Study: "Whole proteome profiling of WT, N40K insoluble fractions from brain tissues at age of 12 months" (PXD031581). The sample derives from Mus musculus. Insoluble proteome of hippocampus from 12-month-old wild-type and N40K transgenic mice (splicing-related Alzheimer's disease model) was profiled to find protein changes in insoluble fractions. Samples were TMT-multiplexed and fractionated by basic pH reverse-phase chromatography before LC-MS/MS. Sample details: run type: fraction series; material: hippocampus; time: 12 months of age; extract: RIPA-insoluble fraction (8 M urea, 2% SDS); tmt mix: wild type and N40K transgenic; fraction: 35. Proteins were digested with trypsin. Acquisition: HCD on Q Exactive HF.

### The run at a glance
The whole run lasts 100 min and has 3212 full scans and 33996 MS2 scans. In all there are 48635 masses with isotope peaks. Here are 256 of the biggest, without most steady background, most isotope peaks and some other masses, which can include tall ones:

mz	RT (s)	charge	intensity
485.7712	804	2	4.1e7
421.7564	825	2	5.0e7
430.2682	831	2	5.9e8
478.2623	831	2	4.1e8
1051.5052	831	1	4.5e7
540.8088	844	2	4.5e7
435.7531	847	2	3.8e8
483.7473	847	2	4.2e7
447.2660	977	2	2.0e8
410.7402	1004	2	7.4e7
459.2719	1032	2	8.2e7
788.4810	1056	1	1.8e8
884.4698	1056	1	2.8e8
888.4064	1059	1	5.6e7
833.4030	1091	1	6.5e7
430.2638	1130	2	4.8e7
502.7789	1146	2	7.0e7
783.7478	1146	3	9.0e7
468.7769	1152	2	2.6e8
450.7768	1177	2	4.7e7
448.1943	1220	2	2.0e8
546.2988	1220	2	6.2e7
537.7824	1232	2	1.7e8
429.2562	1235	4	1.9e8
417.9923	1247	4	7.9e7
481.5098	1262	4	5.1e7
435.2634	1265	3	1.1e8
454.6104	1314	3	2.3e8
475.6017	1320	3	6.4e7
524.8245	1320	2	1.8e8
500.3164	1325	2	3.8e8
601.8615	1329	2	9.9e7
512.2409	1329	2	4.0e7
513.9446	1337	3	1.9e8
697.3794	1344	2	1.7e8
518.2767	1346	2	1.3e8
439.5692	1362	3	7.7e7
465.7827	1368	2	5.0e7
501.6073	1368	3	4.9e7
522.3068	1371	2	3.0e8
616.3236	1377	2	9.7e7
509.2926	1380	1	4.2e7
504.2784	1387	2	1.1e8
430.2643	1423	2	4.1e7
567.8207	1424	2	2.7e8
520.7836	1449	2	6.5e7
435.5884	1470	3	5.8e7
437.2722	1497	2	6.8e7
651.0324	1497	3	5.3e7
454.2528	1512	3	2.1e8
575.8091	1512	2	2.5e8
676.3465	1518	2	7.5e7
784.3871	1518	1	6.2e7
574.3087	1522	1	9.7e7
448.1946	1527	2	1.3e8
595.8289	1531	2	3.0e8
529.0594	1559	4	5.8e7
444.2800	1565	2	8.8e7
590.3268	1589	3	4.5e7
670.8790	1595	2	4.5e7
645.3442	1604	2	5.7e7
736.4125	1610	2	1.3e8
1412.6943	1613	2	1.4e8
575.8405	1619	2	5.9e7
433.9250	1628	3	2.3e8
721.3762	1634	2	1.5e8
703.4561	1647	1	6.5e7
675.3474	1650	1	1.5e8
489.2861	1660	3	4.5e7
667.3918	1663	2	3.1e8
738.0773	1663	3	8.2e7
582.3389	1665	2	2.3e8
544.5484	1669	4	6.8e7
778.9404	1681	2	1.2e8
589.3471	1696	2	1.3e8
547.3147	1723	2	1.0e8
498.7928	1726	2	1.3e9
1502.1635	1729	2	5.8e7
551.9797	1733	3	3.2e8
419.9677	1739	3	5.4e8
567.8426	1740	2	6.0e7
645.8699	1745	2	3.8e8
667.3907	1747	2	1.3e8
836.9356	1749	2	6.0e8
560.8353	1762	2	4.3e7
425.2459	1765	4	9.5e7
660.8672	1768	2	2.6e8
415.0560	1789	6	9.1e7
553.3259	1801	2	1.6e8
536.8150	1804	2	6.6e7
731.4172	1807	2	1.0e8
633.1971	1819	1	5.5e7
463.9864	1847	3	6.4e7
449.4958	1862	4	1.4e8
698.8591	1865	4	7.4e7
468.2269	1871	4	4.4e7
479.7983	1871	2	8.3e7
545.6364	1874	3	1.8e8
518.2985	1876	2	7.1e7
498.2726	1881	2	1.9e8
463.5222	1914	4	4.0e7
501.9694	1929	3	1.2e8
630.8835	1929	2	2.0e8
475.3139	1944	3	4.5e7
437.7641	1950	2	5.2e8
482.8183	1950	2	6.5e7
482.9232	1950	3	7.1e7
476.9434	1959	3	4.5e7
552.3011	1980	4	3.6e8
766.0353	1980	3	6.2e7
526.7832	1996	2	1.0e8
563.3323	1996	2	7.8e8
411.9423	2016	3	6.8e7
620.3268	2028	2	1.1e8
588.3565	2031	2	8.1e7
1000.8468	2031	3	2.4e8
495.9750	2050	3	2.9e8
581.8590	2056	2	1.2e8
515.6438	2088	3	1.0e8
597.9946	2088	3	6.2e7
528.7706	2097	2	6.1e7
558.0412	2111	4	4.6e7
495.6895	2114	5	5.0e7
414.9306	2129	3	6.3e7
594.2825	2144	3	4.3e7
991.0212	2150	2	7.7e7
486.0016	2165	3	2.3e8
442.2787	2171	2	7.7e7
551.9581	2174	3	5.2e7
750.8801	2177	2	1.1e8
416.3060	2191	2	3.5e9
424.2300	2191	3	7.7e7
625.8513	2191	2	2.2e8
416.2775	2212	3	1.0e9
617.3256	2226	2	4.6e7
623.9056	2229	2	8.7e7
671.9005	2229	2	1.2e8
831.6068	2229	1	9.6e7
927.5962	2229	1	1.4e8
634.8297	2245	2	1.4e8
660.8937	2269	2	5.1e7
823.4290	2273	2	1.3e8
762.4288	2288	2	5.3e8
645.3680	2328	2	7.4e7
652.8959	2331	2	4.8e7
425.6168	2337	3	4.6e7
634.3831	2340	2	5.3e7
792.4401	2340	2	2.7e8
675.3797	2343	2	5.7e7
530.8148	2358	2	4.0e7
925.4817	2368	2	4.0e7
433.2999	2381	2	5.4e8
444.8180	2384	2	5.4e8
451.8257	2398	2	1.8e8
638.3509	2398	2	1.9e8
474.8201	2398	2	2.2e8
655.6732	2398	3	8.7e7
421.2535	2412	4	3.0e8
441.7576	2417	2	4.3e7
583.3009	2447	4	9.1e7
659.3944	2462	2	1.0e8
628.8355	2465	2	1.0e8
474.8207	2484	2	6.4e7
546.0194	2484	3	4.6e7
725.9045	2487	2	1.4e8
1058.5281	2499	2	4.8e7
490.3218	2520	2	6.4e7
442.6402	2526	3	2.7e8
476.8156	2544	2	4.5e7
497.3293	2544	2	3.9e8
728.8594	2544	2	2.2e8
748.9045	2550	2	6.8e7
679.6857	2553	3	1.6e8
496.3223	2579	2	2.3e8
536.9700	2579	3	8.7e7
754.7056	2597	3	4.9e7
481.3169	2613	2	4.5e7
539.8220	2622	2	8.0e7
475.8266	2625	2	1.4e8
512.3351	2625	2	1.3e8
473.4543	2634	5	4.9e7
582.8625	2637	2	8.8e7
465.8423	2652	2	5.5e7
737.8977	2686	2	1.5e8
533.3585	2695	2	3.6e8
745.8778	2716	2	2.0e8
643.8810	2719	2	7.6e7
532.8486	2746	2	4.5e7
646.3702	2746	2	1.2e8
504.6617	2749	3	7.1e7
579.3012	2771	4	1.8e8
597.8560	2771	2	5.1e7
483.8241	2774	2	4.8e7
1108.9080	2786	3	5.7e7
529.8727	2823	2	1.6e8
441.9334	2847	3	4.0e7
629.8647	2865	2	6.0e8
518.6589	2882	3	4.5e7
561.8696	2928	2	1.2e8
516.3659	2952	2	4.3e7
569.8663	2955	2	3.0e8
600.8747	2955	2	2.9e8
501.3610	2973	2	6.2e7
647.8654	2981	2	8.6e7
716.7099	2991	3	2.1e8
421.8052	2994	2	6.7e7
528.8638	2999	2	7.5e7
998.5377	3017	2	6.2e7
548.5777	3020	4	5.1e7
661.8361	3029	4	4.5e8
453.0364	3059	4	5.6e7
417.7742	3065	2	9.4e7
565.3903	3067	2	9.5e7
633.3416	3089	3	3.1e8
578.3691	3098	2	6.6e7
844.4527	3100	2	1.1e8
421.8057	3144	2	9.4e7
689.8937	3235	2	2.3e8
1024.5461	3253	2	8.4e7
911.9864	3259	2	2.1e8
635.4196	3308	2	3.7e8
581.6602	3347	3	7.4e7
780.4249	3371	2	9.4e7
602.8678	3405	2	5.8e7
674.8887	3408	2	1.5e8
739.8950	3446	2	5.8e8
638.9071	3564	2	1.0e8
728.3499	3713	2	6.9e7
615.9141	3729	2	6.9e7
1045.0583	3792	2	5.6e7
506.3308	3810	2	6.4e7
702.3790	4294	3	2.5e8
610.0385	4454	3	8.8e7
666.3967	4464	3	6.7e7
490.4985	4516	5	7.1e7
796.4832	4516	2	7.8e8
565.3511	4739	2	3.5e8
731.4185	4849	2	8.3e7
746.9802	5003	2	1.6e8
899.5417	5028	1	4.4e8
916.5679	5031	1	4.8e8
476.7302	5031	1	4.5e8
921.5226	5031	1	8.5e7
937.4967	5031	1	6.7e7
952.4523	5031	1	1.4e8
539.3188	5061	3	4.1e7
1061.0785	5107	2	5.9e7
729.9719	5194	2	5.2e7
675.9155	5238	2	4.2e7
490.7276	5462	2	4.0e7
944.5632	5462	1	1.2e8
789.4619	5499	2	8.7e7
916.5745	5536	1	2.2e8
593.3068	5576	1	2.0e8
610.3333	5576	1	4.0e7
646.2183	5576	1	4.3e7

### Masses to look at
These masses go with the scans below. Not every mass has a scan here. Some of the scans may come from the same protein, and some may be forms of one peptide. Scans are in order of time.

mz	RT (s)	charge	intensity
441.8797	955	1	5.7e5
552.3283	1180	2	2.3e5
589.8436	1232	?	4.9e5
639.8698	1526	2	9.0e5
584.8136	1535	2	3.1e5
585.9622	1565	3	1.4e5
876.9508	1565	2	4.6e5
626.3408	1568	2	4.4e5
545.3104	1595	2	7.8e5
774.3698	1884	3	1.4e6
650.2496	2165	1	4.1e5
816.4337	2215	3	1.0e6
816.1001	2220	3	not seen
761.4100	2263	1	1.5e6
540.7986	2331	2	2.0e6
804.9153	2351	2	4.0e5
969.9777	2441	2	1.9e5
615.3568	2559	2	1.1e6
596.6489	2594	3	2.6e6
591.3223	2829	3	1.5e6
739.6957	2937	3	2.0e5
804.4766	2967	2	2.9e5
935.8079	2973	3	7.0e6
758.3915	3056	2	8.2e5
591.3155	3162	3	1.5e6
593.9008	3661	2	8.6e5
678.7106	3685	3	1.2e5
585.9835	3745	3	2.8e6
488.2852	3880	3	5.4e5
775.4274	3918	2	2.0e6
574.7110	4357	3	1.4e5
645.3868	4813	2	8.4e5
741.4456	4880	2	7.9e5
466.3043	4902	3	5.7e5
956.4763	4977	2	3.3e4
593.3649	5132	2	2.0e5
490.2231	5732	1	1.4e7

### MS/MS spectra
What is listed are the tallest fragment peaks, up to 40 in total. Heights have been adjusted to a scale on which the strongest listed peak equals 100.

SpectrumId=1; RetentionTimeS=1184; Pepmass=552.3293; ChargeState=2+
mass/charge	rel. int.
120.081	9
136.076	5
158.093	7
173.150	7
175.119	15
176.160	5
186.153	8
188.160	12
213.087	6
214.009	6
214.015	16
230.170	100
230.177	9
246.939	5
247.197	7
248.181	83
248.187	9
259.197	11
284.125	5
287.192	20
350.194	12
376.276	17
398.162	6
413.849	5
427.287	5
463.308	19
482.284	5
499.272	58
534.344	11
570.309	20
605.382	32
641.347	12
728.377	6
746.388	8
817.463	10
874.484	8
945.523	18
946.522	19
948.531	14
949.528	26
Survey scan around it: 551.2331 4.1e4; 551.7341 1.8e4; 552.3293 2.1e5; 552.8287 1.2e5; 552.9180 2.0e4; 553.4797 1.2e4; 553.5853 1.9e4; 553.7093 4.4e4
Proposed sequence: (tmt)-GPDAASK(tmt) - very high, 99%
Protein: 26S proteasome regulatory subunit 4 (Psmc1, P62192)
What each peak is: 230.170 cleaved tag, 259.197 a1+, 284.125 PDA internal, 287.192 b1+, 376.276 y1+, 463.308 y2+, 499.272 b3+, 534.344 y3+, 570.309 b4+, 605.382 y4+, 641.347 b5+, 728.377 b6+, 817.463 y6+

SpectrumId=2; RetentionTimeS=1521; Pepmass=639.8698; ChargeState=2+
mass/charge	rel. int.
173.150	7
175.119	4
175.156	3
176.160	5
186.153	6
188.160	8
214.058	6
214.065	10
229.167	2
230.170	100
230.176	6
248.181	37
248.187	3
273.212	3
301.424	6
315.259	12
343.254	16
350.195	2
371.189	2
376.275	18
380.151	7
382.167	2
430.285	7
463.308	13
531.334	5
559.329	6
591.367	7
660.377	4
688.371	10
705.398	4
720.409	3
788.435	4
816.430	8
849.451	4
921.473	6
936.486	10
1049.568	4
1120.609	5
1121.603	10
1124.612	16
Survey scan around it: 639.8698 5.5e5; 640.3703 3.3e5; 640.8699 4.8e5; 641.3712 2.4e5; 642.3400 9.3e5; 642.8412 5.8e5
Proposed sequence: (tmt)-LSEEQSK(tmt) - very high, 99%
Protein: Tetratricopeptide repeat protein 9A (Ttc9, Q3V038)
What each peak is: 230.170 cleaved tag, 315.259 a1+, 343.254 b1+, 376.275 y1+, 430.285 b2+, 463.308 y2+, 531.334 a3+, 559.329 b3+, 591.367 y3+, 660.377 a4+, 688.371 b4+, 720.409 y4+, 788.435 a5+, 816.430 b5+, 849.451 y5+, 936.486 y6+

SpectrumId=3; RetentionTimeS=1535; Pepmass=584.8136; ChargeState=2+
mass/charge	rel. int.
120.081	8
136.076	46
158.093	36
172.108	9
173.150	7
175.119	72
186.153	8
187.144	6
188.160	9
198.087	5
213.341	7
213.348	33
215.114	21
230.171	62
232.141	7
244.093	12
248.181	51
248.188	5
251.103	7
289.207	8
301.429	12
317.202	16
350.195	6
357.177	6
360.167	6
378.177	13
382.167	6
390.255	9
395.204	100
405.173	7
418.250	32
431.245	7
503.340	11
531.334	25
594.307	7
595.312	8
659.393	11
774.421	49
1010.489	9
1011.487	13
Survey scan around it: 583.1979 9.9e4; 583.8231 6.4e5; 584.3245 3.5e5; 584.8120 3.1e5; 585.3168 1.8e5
Proposed sequence: (tmt)-STLQDYGR - very high, 99%
Protein: Non-lysosomal glucosylceramidase (Gba2, Q69ZF3)
What each peak is: 136.076 Y immonium, 158.093 y1-NH3+, 175.119 y1+, 215.114 y2-NH3+, 230.171 cleaved tag, 232.141 y2+, 244.093 QD internal, 289.207 a1+, 317.202 b1+, 357.177 LQD internal, 378.177 y3-NH3+, 390.255 a2+, 395.204 y3+, 418.250 b2+, 503.340 a3+, 531.334 b3+, 659.393 b4+, 774.421 b5+

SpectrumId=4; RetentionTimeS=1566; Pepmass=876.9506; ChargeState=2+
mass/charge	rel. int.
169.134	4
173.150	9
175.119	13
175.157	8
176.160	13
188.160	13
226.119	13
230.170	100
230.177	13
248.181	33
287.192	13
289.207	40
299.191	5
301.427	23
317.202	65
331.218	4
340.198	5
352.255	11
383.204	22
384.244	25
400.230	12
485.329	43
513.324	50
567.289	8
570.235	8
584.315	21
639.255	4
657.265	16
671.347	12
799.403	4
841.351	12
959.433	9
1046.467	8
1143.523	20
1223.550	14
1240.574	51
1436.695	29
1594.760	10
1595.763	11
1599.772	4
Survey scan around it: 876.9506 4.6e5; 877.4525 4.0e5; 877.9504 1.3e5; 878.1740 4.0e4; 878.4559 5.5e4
Proposed sequence: (tmt)-SPVPPSC(cam)QSPSPQR - very high, 99%
Protein: TANK-binding kinase 1-binding protein 1 (Tbkbp1, A2A9T0)
What each peak is: 175.119 y1+, 226.119 PQ internal, 230.170 cleaved tag, 289.207 a1+, 317.202 b1+, 383.204 y3-NH3+, 400.230 y3+, 485.329 a3+, 513.324 b3+, 567.289 y5-NH3+, 570.235 PPSC(cam)Q internal, 584.315 y5+, 657.265 PPSC(cam)QS internal, 671.347 y6+, 799.403 y7+, 959.433 y8+, 1046.467 y9+, 1143.523 y10+, 1223.550 y11-NH3+, 1240.574 y11+, 1436.695 y13+

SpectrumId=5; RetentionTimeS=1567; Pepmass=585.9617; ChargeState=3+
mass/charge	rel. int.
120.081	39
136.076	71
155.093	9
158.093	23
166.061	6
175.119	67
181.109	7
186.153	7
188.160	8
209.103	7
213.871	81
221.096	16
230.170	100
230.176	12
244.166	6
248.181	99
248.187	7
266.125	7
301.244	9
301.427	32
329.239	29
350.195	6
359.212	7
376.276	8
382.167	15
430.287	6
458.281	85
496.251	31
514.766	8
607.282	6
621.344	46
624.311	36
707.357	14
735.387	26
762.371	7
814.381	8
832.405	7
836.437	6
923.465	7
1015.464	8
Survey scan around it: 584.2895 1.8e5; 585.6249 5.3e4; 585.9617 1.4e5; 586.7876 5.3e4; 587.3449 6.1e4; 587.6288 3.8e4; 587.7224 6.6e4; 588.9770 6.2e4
Proposed sequence: (tmt)-VEYNTSAHQSSFR as its M+1 isotope - very high, 99%
Protein: Intermembrane lipid transfer protein VPS13A (Vps13a, Q5H8C4)
What each peak is: 120.081 F immonium, 136.076 Y immonium, 158.093 y1-NH3+, 175.119 y1+, 181.109 AH-CO internal, 209.103 AH internal, 230.170 cleaved tag, 266.125 HQ internal, 301.244 a1+, 329.239 b1+, 430.287 a2+, 458.281 b2+, 496.251 y4+, 607.282 y5-NH3+, 621.344 b3+, 624.311 y5+, 735.387 b4+, 832.405 y7+, 836.437 b5+, 923.465 b6+

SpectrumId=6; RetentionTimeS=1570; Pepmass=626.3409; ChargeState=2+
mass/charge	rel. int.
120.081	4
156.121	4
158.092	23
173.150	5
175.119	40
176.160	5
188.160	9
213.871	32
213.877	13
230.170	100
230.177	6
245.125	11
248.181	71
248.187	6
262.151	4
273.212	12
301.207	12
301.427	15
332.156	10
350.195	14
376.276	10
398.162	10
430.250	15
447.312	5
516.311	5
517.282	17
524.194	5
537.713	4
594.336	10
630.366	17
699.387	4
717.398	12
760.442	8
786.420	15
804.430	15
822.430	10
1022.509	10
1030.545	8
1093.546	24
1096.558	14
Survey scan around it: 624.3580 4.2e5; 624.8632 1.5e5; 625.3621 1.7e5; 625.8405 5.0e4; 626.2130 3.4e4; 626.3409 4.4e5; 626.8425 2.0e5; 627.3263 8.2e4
Proposed sequence: (tmt)-AESLSSVSSR - very high, 99%
Protein: Kinesin-like protein KIF26B (Kif26b, Q7TNC6)
What each peak is: 158.092 y1-NH3+, 175.119 y1+, 230.170 cleaved tag, 245.125 y2-NH3+, 262.151 y2+, 273.212 a1+, 301.207 b1+, 332.156 y3-NH3+, 430.250 b2+, 517.282 b3+, 630.366 b4+, 699.387 b5-H2O+, 717.398 b5+, 786.420 b6-H2O+, 804.430 b6+, 822.430 y8+

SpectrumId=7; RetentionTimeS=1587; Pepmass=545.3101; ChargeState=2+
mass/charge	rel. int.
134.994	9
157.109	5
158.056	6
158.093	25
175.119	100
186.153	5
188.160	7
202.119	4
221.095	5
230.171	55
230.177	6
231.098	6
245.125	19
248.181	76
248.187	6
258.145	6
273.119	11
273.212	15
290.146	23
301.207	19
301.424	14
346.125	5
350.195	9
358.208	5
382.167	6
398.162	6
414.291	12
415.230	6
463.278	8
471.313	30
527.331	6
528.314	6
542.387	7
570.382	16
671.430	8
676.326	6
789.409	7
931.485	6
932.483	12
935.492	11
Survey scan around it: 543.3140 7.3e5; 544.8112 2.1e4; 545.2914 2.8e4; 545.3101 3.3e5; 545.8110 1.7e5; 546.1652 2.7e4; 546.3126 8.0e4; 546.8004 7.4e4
Proposed sequence: (tmt)-ALGVTEDR - very high, 99%
Protein: Mitochondrial proton/calcium exchanger protein (Letm1, Q9Z2I0)
What each peak is: 157.109 y1-H2O+, 158.093 y1-NH3+, 175.119 y1+, 230.171 cleaved tag, 231.098 TE internal, 258.145 GVT internal, 273.119 y2-NH3+, 273.212 a1+, 290.146 y2+, 301.207 b1+, 346.125 TED internal, 414.291 b2+, 471.313 b3+, 542.387 a4+, 570.382 b4+, 671.430 b5+, 676.326 y6+, 789.409 y7+

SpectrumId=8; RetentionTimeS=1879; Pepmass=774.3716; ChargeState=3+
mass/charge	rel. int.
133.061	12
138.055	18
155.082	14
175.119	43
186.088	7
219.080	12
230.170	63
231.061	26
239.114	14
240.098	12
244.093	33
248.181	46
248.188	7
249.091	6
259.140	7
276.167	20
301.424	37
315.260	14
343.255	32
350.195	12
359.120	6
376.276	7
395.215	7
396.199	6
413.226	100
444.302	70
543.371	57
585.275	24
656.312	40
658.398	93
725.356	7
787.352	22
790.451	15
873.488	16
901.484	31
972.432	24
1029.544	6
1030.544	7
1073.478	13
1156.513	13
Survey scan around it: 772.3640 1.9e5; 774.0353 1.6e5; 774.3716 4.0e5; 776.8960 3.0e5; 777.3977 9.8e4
Proposed sequence: (tmt)-LTVDDQQAM(ox)TGQMAGDHTR as its M+1 isotope - very high, 99%
Protein: Neurexin-1 (Nrxn1, Q9CS84)
What each peak is: 175.119 y1+, 186.088 GQ internal, 219.080 AM(ox) internal, 230.170 cleaved tag, 231.061 DD internal, 239.114 HT internal, 244.093 DQ internal, 249.091 M(ox)T internal, 259.140 y2-NH3+, 276.167 y2+, 315.260 a1+, 343.255 b1+, 359.120 DDQ internal, 395.215 y3-H2O+, 396.199 y3-NH3+, 413.226 y3+, 444.302 b2+, 543.371 b3+, 585.275 y5+, 656.312 y6+, 658.398 b4+, 787.352 y7+, 873.488 a6+, 901.484 b6+, 972.432 y9+, 1029.544 b7+, 1030.544 b7+ isotope, 1073.478 y10+, 1156.513 y11-CH4SO+

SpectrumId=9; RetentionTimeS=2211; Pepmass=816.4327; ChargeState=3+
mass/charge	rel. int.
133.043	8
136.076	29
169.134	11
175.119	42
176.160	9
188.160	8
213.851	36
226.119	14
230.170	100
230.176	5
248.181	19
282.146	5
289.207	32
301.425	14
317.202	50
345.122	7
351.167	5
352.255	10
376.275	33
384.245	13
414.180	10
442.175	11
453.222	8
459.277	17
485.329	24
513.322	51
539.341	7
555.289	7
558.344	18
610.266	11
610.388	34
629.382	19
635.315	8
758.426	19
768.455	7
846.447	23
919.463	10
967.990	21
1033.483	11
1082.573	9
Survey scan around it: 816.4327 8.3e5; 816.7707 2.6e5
Proposed sequence: (tmt)-SPVPPSC(cam)PAPQ(deam)PRPPPPPGER - low, 55% or (tmt)-SPVPPSC(cam)PAPQPRPPPPPGER as its M+1 isotope - very low, 25%
Protein: TANK-binding kinase 1-binding protein 1 (Tbkbp1, A2A9T0), if the peptide is right
What each peak is (top candidate): 133.043 C(cam) immonium, 175.119 y1+, 230.170 cleaved tag, 282.146 PPS internal, 289.207 a1+, 317.202 b1+, 345.122 PSC(cam) internal, 442.175 PPSC(cam) internal, 485.329 a3+, 513.322 b3+, 555.289 y5+, 610.266 PPSC(cam)PA internal, 635.315 y6-NH3+, 846.447 y8+, 919.463 y17++, 967.990 y18++, 1082.573 y10-NH3+

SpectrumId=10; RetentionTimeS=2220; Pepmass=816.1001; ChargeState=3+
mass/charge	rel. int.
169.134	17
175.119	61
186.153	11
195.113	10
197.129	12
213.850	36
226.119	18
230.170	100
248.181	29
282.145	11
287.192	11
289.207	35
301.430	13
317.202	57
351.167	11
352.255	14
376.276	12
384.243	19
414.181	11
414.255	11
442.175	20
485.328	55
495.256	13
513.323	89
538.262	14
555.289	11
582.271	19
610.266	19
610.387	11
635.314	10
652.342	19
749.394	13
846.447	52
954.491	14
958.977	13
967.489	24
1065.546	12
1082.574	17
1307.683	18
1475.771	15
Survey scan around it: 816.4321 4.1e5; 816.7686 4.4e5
Proposed sequence: (tmt)-SPVPPSC(cam)PAPQPRPPPPPGER - very high, 99%
Protein: TANK-binding kinase 1-binding protein 1 (Tbkbp1, A2A9T0)
What each peak is: 169.134 PV-CO internal, 175.119 y1+, 195.113 PP internal, 197.129 PV internal, 226.119 PQ internal, 230.170 cleaved tag, 282.145 PPS internal, 289.207 a1+, 317.202 b1+, 414.255 b2+, 442.175 PPSC(cam) internal, 485.328 a3+, 513.323 b3+, 538.262 y5-NH3+, 555.289 y5+, 610.266 PPSC(cam)PA internal, 635.314 y6-NH3+, 652.342 y6+, 749.394 y7+, 846.447 y8+, 954.491 b7+, 958.977 y18-NH3++, 967.489 y18++, 1065.546 y20++, 1082.574 y10-NH3+, 1307.683 y12-NH3+, 1475.771 y14-NH3+

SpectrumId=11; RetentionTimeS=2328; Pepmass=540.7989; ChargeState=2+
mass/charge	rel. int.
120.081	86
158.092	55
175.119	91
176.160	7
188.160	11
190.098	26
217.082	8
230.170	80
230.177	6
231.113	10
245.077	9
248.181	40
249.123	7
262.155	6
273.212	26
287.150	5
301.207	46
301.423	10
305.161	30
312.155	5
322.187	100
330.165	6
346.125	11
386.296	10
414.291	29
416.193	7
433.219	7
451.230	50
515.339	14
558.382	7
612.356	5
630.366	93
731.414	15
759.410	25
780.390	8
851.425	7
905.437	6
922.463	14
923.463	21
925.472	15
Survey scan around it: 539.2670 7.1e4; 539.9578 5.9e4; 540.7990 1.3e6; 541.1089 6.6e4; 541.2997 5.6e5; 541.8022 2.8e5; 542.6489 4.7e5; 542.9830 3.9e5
Proposed sequence: (tmt)-ALTDEFR - very high, 99%
Protein: Acyl-CoA (8-3)-desaturase (Fads1, Q920L1)
What each peak is: 120.081 F immonium, 158.092 y1-NH3+, 175.119 y1+, 217.082 TD internal, 230.170 cleaved tag, 245.077 DE internal, 273.212 a1+, 301.207 b1+, 305.161 y2-NH3+, 312.155 LTD-H2O internal, 322.187 y2+, 330.165 LTD internal, 346.125 TDE internal, 386.296 a2+, 414.291 b2+, 433.219 y3-H2O+, 451.230 y3+, 515.339 b3+, 612.356 b4-H2O+, 630.366 b4+, 731.414 a5+, 759.410 b5+, 780.390 y6+

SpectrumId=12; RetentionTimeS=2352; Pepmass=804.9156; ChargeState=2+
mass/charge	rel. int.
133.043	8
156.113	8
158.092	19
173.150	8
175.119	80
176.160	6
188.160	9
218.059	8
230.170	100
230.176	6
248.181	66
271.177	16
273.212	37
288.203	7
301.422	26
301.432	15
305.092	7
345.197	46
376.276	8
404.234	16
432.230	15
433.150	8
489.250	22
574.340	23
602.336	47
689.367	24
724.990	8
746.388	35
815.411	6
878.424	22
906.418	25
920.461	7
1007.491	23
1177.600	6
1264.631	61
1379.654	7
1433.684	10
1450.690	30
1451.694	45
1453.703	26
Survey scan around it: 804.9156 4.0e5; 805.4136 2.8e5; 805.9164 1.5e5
Proposed sequence: (tmt)-DSGLSGC(cam)QSSLLR - very high, 99%
Protein: Transcription factor 12 (Tcf12, Q61286)
What each peak is: 133.043 C(cam) immonium, 158.092 y1-NH3+, 175.119 y1+, 218.059 GC(cam) internal, 230.170 cleaved tag, 271.177 y2-NH3+, 288.203 y2+, 305.092 SGC(cam) internal, 345.197 b1+, 404.234 a2+, 432.230 b2+, 433.150 SGC(cam)Q internal, 489.250 b3+, 574.340 a4+, 602.336 b4+, 689.367 b5+, 746.388 b6+, 878.424 a7+, 906.418 b7+, 920.461 y8+, 1007.491 y9+, 1177.600 y11+, 1264.631 y12+

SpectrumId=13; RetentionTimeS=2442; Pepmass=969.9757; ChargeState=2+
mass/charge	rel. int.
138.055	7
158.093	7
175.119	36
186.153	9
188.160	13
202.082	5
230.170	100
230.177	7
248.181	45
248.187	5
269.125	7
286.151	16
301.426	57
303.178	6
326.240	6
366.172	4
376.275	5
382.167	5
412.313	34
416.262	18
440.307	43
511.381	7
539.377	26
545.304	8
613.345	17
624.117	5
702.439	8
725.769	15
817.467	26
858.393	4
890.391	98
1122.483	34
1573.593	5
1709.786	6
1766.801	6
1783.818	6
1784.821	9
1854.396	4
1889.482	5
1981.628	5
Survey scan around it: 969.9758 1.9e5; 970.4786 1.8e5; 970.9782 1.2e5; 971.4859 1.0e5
Proposed sequence: (tmt)-PIVYDSC(cam)NSEEIQR - very high, 99%
Protein: Nesprin-1 (Syne1, Q6ZWR6)
What each peak is: 158.093 y1-NH3+, 175.119 y1+, 230.170 cleaved tag, 286.151 y2-NH3+, 303.178 y2+, 412.313 a2+, 416.262 y3+, 440.307 b2+, 511.381 a3+, 539.377 b3+, 545.304 y4+, 702.439 b4+, 817.467 b5+, 858.393 y7-NH3+, 1122.483 y9+

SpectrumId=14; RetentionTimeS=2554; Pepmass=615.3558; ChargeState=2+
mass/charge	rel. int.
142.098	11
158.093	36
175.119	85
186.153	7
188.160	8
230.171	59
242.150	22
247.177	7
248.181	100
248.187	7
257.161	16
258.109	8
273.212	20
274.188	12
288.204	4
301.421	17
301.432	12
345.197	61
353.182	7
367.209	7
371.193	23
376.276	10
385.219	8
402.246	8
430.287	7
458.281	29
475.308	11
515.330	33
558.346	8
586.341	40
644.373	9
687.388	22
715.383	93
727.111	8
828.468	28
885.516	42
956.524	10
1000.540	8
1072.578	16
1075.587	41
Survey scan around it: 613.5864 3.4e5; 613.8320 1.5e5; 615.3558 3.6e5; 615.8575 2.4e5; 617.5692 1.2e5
Proposed sequence: (tmt)-DLQELQVR - very high, 99%
Protein: Nesprin-1 (Syne1, Q6ZWR6)
What each peak is: 158.093 y1-NH3+, 175.119 y1+, 230.171 cleaved tag, 242.150 LQ internal, 257.161 y2-NH3+, 258.109 QE internal, 274.188 y2+, 345.197 b1+, 353.182 LQE-H2O internal, 371.193 LQE internal, 385.219 y3-NH3+, 402.246 y3+, 430.287 a2+, 458.281 b2+, 515.330 y4+, 558.346 a3+, 586.341 b3+, 644.373 y5+, 687.388 a4+, 715.383 b4+, 828.468 b5+, 885.516 y7+, 956.524 b6+

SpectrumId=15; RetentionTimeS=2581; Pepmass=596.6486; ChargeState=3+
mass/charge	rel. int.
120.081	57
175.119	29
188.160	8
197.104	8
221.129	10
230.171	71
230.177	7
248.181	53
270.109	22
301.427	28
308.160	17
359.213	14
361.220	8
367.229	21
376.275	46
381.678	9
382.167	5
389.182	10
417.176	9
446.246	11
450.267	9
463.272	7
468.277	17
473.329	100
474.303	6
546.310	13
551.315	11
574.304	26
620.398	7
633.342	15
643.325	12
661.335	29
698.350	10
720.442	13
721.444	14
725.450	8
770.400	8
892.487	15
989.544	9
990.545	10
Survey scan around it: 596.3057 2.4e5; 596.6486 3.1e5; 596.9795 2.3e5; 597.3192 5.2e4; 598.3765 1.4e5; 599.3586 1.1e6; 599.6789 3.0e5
Proposed sequence: (tmt)-HTM(ox)M(ox)FSATFPK(tmt) - very high, 99%
Protein: Putative ATP-dependent RNA helicase Pl10 (D1Pas1, P16381) (or a close relative)
What each peak is: 120.081 F immonium, 230.171 cleaved tag, 308.160 b3++, 367.229 b1+, 376.275 y1+, 381.678 b4++, 450.267 b2-H2O+, 468.277 b2+, 473.329 y2+, 551.315 b3-CH4SO+, 620.398 y3+, 698.350 b4-CH4SO+, 721.444 y4+
Probably co-isolated: (tmt)-ESQSHPGDFVLSVR (3+, m/z 596.31): 175.119 y1+, 361.220 y3+, 446.246 b2+, 474.303 y4+, 574.304 b3+, 661.335 b4+, 720.442 y6+, 892.487 y8+, 989.544 y9+

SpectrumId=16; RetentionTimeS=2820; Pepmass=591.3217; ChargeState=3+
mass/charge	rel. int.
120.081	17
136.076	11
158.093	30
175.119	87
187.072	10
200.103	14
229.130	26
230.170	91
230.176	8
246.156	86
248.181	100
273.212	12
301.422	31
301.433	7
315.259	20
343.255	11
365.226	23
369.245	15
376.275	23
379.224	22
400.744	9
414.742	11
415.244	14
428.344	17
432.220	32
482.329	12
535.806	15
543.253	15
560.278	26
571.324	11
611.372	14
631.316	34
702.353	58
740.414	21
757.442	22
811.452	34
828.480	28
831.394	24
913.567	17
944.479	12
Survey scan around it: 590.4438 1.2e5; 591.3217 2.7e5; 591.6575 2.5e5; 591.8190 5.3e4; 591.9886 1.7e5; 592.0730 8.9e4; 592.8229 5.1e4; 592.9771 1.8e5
Proposed sequence: (tmt)-RLEEALEAAQGEAR - very high, 99%
Protein: TANK-binding kinase 1-binding protein 1 (Tbkbp1, A2A9T0)
What each peak is: 158.093 y1-NH3+, 175.119 y1+, 187.072 GE internal, 200.103 AQ internal, 229.130 y2-NH3+, 230.170 cleaved tag, 246.156 y2+, 379.224 b4++, 414.742 b5++, 432.220 y4+, 482.329 b2-NH3+, 535.806 b7++, 543.253 y5-NH3+, 560.278 y5+, 571.324 b8++, 611.372 b3-NH3+, 631.316 y6+, 702.353 y7+, 740.414 b4-NH3+, 757.442 b4+, 811.452 b5-NH3+, 828.480 b5+, 831.394 y8+, 944.479 y9+

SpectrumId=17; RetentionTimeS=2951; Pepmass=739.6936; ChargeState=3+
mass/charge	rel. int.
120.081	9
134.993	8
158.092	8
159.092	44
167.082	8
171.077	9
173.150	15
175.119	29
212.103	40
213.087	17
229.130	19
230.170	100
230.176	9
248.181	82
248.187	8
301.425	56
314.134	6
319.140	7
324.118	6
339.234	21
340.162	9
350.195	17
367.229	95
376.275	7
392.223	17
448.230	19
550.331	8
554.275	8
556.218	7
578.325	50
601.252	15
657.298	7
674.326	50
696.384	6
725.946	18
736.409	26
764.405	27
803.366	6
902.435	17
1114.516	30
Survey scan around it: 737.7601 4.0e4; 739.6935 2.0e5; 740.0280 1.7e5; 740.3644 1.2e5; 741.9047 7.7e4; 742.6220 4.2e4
Proposed sequence: (tmt)-HPNWPNQPDVEPESWR - very high, 99%
Protein: F-box only protein 10 (Fbxo10, Q7TQF2)
What each peak is: 158.092 y1-NH3+, 159.092 W immonium, 175.119 y1+, 212.103 PN internal, 213.087 PD internal, 230.170 cleaved tag, 314.134 PES internal, 339.234 a1+, 340.162 PNQ internal, 367.229 b1+, 448.230 y3+, 550.331 a3+, 578.325 b3+, 657.298 y5-NH3+, 674.326 y5+, 736.409 a4+, 764.405 b4+, 803.366 y6+, 902.435 y7+, 1114.516 y9+

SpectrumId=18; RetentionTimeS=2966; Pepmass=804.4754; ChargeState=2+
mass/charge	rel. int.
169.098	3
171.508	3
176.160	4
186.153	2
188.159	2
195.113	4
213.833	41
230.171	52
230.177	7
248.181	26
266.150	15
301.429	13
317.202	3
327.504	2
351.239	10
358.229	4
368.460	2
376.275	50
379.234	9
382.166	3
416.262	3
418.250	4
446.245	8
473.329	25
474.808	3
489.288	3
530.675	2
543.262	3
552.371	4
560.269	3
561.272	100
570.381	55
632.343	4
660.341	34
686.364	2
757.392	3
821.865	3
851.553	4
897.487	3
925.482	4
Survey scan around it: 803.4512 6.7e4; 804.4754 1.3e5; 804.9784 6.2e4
Proposed sequence: (tmt)-SEDVPPALPPK(tmt) - very high, 99%
Protein: Epidermal growth factor receptor substrate 15 (Eps15, H3BK65)
What each peak is: 169.098 PA internal, 195.113 PP internal, 230.171 cleaved tag, 266.150 PPA internal, 317.202 b1+, 376.275 y1+, 379.234 PPAL internal, 418.250 a2+, 446.245 b2+, 473.329 y2+, 474.808 y7++, 543.262 b3-H2O+, 552.371 y3-H2O+, 561.272 b3+, 570.381 y3+, 632.343 a4+, 660.341 b4+, 757.392 b5+, 851.553 y6+, 897.487 a7+, 925.482 b7+

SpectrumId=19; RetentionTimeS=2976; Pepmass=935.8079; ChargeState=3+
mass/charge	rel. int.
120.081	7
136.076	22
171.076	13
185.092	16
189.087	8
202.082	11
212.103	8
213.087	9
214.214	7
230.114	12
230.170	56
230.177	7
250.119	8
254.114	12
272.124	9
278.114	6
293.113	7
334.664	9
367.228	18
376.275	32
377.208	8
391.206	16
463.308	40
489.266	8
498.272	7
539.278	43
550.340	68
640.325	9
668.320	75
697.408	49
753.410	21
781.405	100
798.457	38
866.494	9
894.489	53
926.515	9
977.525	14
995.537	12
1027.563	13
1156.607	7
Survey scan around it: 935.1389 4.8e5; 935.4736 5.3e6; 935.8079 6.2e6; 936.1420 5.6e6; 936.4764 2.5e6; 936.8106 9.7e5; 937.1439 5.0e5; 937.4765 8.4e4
Proposed sequence: not identified

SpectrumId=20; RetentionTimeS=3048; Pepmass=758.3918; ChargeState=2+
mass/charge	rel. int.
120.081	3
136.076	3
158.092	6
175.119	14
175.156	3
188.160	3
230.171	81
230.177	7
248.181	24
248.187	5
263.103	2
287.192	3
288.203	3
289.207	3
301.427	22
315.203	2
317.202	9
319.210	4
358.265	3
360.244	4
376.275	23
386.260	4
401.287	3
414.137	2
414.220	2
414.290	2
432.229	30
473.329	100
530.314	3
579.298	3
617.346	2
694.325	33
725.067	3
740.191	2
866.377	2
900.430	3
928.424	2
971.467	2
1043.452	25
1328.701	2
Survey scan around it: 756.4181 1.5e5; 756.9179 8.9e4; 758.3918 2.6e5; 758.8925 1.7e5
Proposed sequence: (tmt)-SDFDFSDPK(tmt) - very high, 99%
Protein: Intermembrane lipid transfer protein VPS13A (Vps13a, Q5H8C4)
What each peak is: 120.081 F immonium, 230.171 cleaved tag, 263.103 DF internal, 289.207 a1+, 317.202 b1+, 358.265 y1-H2O+, 376.275 y1+, 414.220 b2-H2O+, 432.229 b2+, 473.329 y2+, 579.298 b3+, 694.325 b4+, 900.430 a6+, 928.424 b6+, 1043.452 b7+

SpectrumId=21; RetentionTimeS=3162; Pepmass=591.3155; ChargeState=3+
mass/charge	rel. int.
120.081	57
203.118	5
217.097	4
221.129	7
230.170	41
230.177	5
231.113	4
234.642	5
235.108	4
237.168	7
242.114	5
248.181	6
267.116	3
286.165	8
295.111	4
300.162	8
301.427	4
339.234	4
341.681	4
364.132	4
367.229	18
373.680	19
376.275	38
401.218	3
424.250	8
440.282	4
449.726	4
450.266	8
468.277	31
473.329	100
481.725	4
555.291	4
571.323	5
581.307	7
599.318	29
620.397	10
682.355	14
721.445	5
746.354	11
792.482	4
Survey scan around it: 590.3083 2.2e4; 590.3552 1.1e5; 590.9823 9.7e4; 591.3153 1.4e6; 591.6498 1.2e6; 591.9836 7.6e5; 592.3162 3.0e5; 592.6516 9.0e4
Relative to scan 15, this peptide measures about 16.00 Da lighter. The peaks in common include that scan's b1+, b2+, y1+, y2+, y3+ and y4+. Shifted by that mass, divided by the ion's charge: that scan's b3++ to 300.162, b4++ to 373.680.
Proposed sequence: (tmt)-HTMM(ox)FSATFPK(tmt) - very high, 99%
Protein: Putative ATP-dependent RNA helicase Pl10 (D1Pas1, P16381) (or a close relative)
What each peak is: 120.081 F immonium, 217.097 FS-H2O internal, 230.170 cleaved tag, 234.642 b2++, 235.108 FS internal, 237.168 y2++, 267.116 M(ox)F-CO internal, 295.111 M(ox)F internal, 300.162 b3++, 339.234 a1+, 367.229 b1+, 373.680 b4++, 376.275 y1+, 440.282 a2+, 450.266 b2-H2O+, 468.277 b2+, 473.329 y2+, 481.725 b6-H2O++, 571.323 a3+, 581.307 b3-H2O+, 599.318 b3+, 620.397 y3+, 682.355 b4-CH4SO+, 721.445 y4+, 746.354 b4+, 792.482 y5+

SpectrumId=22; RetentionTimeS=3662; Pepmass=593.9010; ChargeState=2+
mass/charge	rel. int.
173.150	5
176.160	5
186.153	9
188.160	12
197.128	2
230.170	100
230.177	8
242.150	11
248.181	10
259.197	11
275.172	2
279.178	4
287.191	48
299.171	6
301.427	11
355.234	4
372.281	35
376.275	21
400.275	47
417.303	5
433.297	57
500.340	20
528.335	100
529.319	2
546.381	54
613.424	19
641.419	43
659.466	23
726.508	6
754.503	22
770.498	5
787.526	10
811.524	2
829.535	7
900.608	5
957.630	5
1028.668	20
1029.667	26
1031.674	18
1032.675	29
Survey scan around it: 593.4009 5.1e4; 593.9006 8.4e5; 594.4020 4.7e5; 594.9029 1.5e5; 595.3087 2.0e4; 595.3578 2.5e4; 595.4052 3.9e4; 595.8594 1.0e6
Proposed sequence: (tmt)-GLQILGK(tmt) - very high, 99%
Protein: Potassium voltage-gated channel subfamily A member 6 (Kcna6, Q61923) (or a close relative)
What each peak is: 230.170 cleaved tag, 242.150 LQ internal, 259.197 a1+, 287.191 b1+, 355.234 LQI internal, 372.281 a2+, 376.275 y1+, 400.275 b2+, 433.297 y2+, 500.340 a3+, 528.335 b3+, 546.381 y3+, 613.424 a4+, 641.419 b4+, 659.466 y4+, 726.508 a5+, 754.503 b5+, 770.498 y5-NH3+, 787.526 y5+, 811.524 b6+, 900.608 y6+

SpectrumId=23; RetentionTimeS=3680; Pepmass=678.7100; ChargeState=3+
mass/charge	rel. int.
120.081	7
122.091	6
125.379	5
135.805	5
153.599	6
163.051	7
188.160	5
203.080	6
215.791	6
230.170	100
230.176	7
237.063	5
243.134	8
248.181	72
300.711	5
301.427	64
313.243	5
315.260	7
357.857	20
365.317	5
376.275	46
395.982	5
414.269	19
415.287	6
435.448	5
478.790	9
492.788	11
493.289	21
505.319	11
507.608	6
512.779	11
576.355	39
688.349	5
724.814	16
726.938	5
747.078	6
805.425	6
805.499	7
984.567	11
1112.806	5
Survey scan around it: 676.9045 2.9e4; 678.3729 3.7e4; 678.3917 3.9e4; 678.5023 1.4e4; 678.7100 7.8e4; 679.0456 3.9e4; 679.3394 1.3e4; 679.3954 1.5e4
Proposed sequence: (tmt)-AREGVIELMNDAEK(tmt) as its M+1 isotope - moderate, 80%
Protein: Nesprin-1 (Syne1, Q6ZWR6), if the peptide is right
What each peak is: 230.170 cleaved tag, 376.275 y1+, 492.788 b7++, 493.289 b7++ isotope, 505.319 y2+, 576.355 y3+, 805.425 y5+, 984.567 b7+

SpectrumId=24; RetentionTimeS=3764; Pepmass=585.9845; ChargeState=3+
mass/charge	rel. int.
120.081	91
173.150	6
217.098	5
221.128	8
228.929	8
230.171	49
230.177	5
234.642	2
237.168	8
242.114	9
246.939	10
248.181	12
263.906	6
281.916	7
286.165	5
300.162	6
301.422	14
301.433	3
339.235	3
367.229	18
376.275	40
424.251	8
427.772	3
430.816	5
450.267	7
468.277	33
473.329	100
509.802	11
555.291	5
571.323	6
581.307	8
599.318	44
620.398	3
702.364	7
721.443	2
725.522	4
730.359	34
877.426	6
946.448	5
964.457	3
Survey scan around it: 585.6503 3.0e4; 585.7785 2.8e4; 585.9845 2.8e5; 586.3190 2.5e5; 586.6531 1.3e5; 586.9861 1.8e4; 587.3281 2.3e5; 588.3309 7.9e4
Relative to scan 21, this peptide measures about 15.99 Da lighter. Recurring here: that scan's b2++, b3+, b3++, y1+, y2+, y2++, y3+ and y4+. Shifted by that mass: scan 21's b4+ to 730.359.
Proposed sequence: (tmt)-HTMMFSATFPK(tmt) - very high, 99%
Protein: Putative ATP-dependent RNA helicase Pl10 (D1Pas1, P16381) (or a close relative)
What each peak is: 120.081 F immonium, 230.171 cleaved tag, 234.642 b2++, 237.168 y2++, 300.162 b3++, 339.235 a1+, 367.229 b1+, 376.275 y1+, 450.267 b2-H2O+, 468.277 b2+, 473.329 y2+, 571.323 a3+, 581.307 b3-H2O+, 599.318 b3+, 620.398 y3+, 702.364 a4+, 721.443 y4+, 730.359 b4+, 877.426 b5+, 946.448 b6-H2O+, 964.457 b6+

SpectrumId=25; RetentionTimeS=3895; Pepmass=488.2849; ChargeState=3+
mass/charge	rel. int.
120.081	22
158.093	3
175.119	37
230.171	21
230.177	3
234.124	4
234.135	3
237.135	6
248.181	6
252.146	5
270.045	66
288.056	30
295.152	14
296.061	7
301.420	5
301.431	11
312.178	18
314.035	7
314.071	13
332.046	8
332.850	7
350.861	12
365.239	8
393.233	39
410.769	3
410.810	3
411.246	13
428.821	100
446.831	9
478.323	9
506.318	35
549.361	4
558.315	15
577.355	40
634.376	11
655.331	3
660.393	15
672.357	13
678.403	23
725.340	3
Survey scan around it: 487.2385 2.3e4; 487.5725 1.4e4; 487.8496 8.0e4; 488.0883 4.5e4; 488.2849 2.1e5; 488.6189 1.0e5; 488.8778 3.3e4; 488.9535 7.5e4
Proposed sequence: (tmt)-YLATLNFVHR - very high, 99%
Protein: Epithelial discoidin domain-containing receptor 1 (Ddr1, Q03146)
What each peak is: 120.081 F immonium, 158.093 y1-NH3+, 175.119 y1+, 230.171 cleaved tag, 237.135 VH internal, 295.152 y2-NH3+, 312.178 y2+, 365.239 a1+, 393.233 b1+, 411.246 y3+, 478.323 a2+, 506.318 b2+, 549.361 a3+, 558.315 y4+, 577.355 b3+, 655.331 y5-NH3+, 660.393 b4-H2O+, 672.357 y5+, 678.403 b4+

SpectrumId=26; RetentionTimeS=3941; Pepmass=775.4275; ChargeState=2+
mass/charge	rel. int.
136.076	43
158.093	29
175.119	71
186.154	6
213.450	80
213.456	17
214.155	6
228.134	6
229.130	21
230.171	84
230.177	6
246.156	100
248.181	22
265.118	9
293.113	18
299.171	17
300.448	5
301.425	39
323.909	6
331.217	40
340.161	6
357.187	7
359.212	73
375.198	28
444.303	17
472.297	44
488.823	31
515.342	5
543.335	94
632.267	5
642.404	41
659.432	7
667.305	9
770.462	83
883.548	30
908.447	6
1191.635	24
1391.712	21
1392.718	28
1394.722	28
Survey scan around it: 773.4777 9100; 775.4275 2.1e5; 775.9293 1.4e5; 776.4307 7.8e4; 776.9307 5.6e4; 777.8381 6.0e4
Proposed sequence: (tmt)-ELAVQIYEEAR - very high, 99%
Protein: Putative ATP-dependent RNA helicase Pl10 (D1Pas1, P16381) (or a close relative)
What each peak is: 136.076 Y immonium, 158.093 y1-NH3+, 175.119 y1+, 228.134 VQ internal, 229.130 y2-NH3+, 230.171 cleaved tag, 246.156 y2+, 265.118 YE-CO internal, 293.113 YE internal, 299.171 AVQ internal, 331.217 a1+, 357.187 y3-H2O+, 359.212 b1+, 375.198 y3+, 444.303 a2+, 472.297 b2+, 515.342 a3+, 543.335 b3+, 642.404 b4+, 667.305 y5+, 770.462 b5+, 883.548 b6+, 908.447 y7+, 1191.635 y10+

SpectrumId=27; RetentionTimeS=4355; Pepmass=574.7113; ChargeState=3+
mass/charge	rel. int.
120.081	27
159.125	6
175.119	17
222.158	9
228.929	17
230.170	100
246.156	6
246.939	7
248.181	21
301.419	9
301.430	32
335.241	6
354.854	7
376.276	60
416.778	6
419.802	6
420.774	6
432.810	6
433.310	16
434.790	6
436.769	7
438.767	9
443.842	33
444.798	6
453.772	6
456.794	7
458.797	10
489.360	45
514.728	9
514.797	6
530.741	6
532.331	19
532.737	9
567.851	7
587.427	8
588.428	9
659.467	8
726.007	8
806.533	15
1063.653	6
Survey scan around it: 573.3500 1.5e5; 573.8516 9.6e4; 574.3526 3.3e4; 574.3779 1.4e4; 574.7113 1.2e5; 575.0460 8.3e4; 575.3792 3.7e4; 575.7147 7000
Proposed sequence: (tmt)-K(tmt)LSEFAVLK(tmt) - very high, 99%
Protein: Nesprin-1 (Syne1, Q6ZWR6)
What each peak is: 120.081 F immonium, 230.170 cleaved tag, 376.276 y1+, 458.797 b4++, 489.360 y2+, 532.331 b5++, 567.851 b6++, 587.427 b1+, 588.428 y3+, 659.467 y4+, 806.533 y5+, 1063.653 b5+

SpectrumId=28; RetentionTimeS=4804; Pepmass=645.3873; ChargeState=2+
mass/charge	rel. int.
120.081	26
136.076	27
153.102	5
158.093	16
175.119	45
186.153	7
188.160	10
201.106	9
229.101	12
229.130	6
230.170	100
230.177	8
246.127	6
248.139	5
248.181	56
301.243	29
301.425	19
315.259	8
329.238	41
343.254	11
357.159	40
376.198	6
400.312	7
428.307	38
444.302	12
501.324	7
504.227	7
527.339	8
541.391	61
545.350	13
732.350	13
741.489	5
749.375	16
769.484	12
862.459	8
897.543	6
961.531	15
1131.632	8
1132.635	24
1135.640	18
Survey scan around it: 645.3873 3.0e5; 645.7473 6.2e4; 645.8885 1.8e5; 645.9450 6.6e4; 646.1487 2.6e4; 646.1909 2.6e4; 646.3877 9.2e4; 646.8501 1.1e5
Proposed sequence: (tmt)-VVLPMQFAR - very high, 99%
Protein: Trafficking protein particle complex subunit 10 (Trappc10, Q3TLI0)
What each peak is: 120.081 F immonium, 158.093 y1-NH3+, 175.119 y1+, 201.106 PM-CO internal, 229.101 PM internal, 229.130 y2-NH3+, 230.170 cleaved tag, 301.243 a1+, 329.238 b1+, 357.159 PMQ internal, 376.198 y3-NH3+, 400.312 a2+, 428.307 b2+, 504.227 PMQF internal, 541.391 b3+, 732.350 y6-NH3+, 741.489 a5+, 749.375 y6+, 769.484 b5+, 862.459 y7+, 897.543 b6+, 961.531 y8+

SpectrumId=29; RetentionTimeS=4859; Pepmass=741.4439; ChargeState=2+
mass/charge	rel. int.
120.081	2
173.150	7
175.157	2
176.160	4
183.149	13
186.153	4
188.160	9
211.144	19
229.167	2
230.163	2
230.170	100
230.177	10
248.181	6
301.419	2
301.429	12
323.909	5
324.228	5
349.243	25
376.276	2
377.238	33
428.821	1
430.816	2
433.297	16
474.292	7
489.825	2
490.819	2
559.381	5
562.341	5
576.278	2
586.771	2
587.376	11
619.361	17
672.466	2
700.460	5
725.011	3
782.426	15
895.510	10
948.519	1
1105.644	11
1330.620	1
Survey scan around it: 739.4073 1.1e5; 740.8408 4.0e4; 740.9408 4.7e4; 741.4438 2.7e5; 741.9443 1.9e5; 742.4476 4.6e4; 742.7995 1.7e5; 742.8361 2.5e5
Proposed sequence: (tmt)-FPLIYGEGK(tmt) - very high, 99%
Protein: Protein phosphatase 1H (Ppm1h, Q3UYC0)
What each peak is: 120.081 F immonium, 183.149 PL-CO internal, 211.144 PL internal, 230.170 cleaved tag, 324.228 PLI internal, 349.243 a1+, 376.276 y1+, 377.238 b1+, 433.297 y2+, 474.292 b2+, 559.381 a3+, 562.341 y3+, 587.376 b3+, 619.361 y4+, 672.466 a4+, 700.460 b4+, 782.426 y5+, 895.510 y6+, 1105.644 y8+

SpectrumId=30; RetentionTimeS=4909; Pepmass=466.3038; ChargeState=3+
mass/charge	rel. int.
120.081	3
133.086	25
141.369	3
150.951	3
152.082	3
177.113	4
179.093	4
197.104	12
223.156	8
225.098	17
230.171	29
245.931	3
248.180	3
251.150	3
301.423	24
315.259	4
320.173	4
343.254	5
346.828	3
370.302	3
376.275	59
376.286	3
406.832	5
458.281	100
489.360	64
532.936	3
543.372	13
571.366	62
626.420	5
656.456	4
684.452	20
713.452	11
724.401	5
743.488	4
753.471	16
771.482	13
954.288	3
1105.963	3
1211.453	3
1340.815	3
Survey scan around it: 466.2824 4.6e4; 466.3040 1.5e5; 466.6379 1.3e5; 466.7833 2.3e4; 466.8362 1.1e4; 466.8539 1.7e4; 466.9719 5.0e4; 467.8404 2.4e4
Proposed sequence: (tmt)-LDLISHLK(tmt) - very high, 99%
Protein: Zinc finger with KRAB and SCAN domains 16 (Zkscan16, A2ALW2)
What each peak is: 197.104 SH-CO internal, 223.156 HL-CO internal, 225.098 SH internal, 230.171 cleaved tag, 251.150 HL internal, 315.259 a1+, 343.254 b1+, 376.275 y1+, 458.281 b2+, 489.360 y2+, 543.372 a3+, 571.366 b3+, 626.420 y3+, 656.456 a4+, 684.452 b4+, 713.452 y4+, 743.488 a5+, 753.471 b5-H2O+, 771.482 b5+

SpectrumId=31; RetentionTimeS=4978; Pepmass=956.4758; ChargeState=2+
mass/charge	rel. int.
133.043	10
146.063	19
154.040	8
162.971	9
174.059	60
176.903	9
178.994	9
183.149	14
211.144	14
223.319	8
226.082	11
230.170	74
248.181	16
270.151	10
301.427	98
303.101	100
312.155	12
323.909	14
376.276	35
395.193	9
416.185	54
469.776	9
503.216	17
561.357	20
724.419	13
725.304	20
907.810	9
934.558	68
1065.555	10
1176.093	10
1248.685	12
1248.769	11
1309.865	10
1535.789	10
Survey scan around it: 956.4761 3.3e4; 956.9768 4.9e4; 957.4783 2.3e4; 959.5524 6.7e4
Proposed sequence: (ac)-MELSC(cam)SEVPLYGQK(tmt) - very high, 99%
Protein: Rho guanine nucleotide exchange factor 28 (Arhgef28, P97433)
What each peak is: 133.043 C(cam) immonium, 146.063 a1+, 174.059 b1+, 183.149 PL-CO internal, 211.144 PL internal, 230.170 cleaved tag, 303.101 b2+, 376.276 y1+, 416.185 b3+, 503.216 b4+, 561.357 y3+, 724.419 y4+, 934.558 y6+

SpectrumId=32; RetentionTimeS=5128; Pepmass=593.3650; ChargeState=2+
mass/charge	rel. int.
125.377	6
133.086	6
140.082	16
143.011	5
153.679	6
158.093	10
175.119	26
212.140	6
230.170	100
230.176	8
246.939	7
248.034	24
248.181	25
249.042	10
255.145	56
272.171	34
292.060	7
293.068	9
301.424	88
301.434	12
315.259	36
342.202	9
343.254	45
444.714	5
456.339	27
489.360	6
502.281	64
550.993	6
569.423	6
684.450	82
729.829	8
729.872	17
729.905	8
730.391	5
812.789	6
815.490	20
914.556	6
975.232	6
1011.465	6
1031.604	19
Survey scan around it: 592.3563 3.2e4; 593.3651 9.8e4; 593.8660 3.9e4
Proposed sequence: (tmt)-LLIDMVPR - very high, 99%
Protein: Transmembrane protein 163 (Tmem163, Q8C996)
What each peak is: 158.093 y1-NH3+, 175.119 y1+, 230.170 cleaved tag, 255.145 y2-NH3+, 272.171 y2+, 315.259 a1+, 342.202 LID internal, 343.254 b1+, 456.339 b2+, 502.281 y4+, 569.423 b3+, 684.450 b4+, 730.391 y6+, 815.490 b5+, 914.556 b6+

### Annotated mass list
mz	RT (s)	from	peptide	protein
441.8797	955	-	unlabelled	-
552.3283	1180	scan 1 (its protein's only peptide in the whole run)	(tmt)-GPDAASK(tmt)	Psmc1 (rests on one peptide)
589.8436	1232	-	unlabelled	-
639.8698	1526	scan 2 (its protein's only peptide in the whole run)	(tmt)-LSEEQSK(tmt)	Ttc9 (rests on one peptide)
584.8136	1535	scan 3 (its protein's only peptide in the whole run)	(tmt)-STLQDYGR	Gba2 (rests on one peptide)
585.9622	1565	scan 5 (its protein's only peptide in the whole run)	(tmt)-VEYNTSAHQSSFR as its M+1 isotope	Vps13a (rests on one peptide)
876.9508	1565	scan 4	(tmt)-SPVPPSC(cam)QSPSPQR	Tbkbp1
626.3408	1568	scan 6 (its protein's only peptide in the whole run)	(tmt)-AESLSSVSSR	Kif26b (rests on one peptide)
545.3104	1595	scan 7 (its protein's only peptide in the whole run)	(tmt)-ALGVTEDR	Letm1 (rests on one peptide)
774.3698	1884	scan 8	(tmt)-LTVDDQQAM(ox)TGQMAGDHTR as its M+1 isotope	Nrxn1
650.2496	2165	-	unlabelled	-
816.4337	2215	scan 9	(tmt)-SPVPPSC(cam)PAPQ(deam)PRPPPPPGER (uncertain)	Tbkbp1, if the peptide is right
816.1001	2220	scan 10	(tmt)-SPVPPSC(cam)PAPQPRPPPPPGER	Tbkbp1
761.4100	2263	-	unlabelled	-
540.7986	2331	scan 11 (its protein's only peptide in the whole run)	(tmt)-ALTDEFR	Fads1 (rests on one peptide)
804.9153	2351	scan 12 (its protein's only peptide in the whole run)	(tmt)-DSGLSGC(cam)QSSLLR	Tcf12 (rests on one peptide)
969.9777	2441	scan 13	(tmt)-PIVYDSC(cam)NSEEIQR	Syne1
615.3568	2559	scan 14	(tmt)-DLQELQVR	Syne1
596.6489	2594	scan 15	(tmt)-HTM(ox)M(ox)FSATFPK(tmt)	D1Pas1 (or a close relative)
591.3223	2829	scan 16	(tmt)-RLEEALEAAQGEAR	Tbkbp1
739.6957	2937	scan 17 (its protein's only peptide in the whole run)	(tmt)-HPNWPNQPDVEPESWR	Fbxo10 (rests on one peptide)
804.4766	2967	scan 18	(tmt)-SEDVPPALPPK(tmt)	Eps15
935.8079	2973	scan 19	unlabelled	-
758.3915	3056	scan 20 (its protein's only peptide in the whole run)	(tmt)-SDFDFSDPK(tmt)	Vps13a (rests on one peptide)
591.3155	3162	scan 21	(tmt)-HTMM(ox)FSATFPK(tmt)	D1Pas1 (or a close relative)
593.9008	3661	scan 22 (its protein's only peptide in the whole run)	(tmt)-GLQILGK(tmt)	Kcna6 (or a close relative) (rests on one peptide)
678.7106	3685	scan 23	(tmt)-AREGVIELMNDAEK(tmt) as its M+1 isotope (uncertain)	Syne1, if the peptide is right
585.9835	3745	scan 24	(tmt)-HTMMFSATFPK(tmt)	D1Pas1 (or a close relative)
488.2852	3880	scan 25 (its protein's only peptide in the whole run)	(tmt)-YLATLNFVHR	Ddr1 (rests on one peptide)
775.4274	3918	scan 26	(tmt)-ELAVQIYEEAR	D1Pas1 (or a close relative)
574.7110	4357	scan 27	(tmt)-K(tmt)LSEFAVLK(tmt)	Syne1
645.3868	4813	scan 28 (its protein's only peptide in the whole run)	(tmt)-VVLPMQFAR	Trappc10 (rests on one peptide)
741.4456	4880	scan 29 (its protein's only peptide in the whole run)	(tmt)-FPLIYGEGK(tmt)	Ppm1h (rests on one peptide)
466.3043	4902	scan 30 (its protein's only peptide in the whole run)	(tmt)-LDLISHLK(tmt)	Zkscan16 (rests on one peptide)
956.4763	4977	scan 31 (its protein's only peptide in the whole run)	(ac)-MELSC(cam)SEVPLYGQK(tmt)	Arhgef28 (rests on one peptide)
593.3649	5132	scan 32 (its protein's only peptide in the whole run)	(tmt)-LLIDMVPR	Tmem163 (rests on one peptide)
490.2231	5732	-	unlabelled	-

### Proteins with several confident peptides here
- Scans 4, 10 and 16: 3 peptides of TANK-binding kinase 1-binding protein 1 (Tbkbp1, A2A9T0). These scans cover residues 229-242, 400-413 and 415-435 of its 611 residues. Scan 9 may belong here too.
- Scans 5 and 20: 2 peptides of Intermembrane lipid transfer protein VPS13A (Vps13a, Q5H8C4). These scans cover residues 268-276 and 2624-2636 of its 3166 residues.
- Scans 13, 14 and 27: 3 peptides of Nesprin-1 (Syne1, Q6ZWR6). These scans cover residues 3532-3539, 5121-5129 and 7914-7927 of its 8799 residues. Scan 23 may belong here too.
- Scans 15, 21, 24 and 26: 2 peptides of Putative ATP-dependent RNA helicase Pl10 (D1Pas1, P16381). These scans cover residues 276-286 and 376-386 of its 660 residues. Each could also come from a close relative.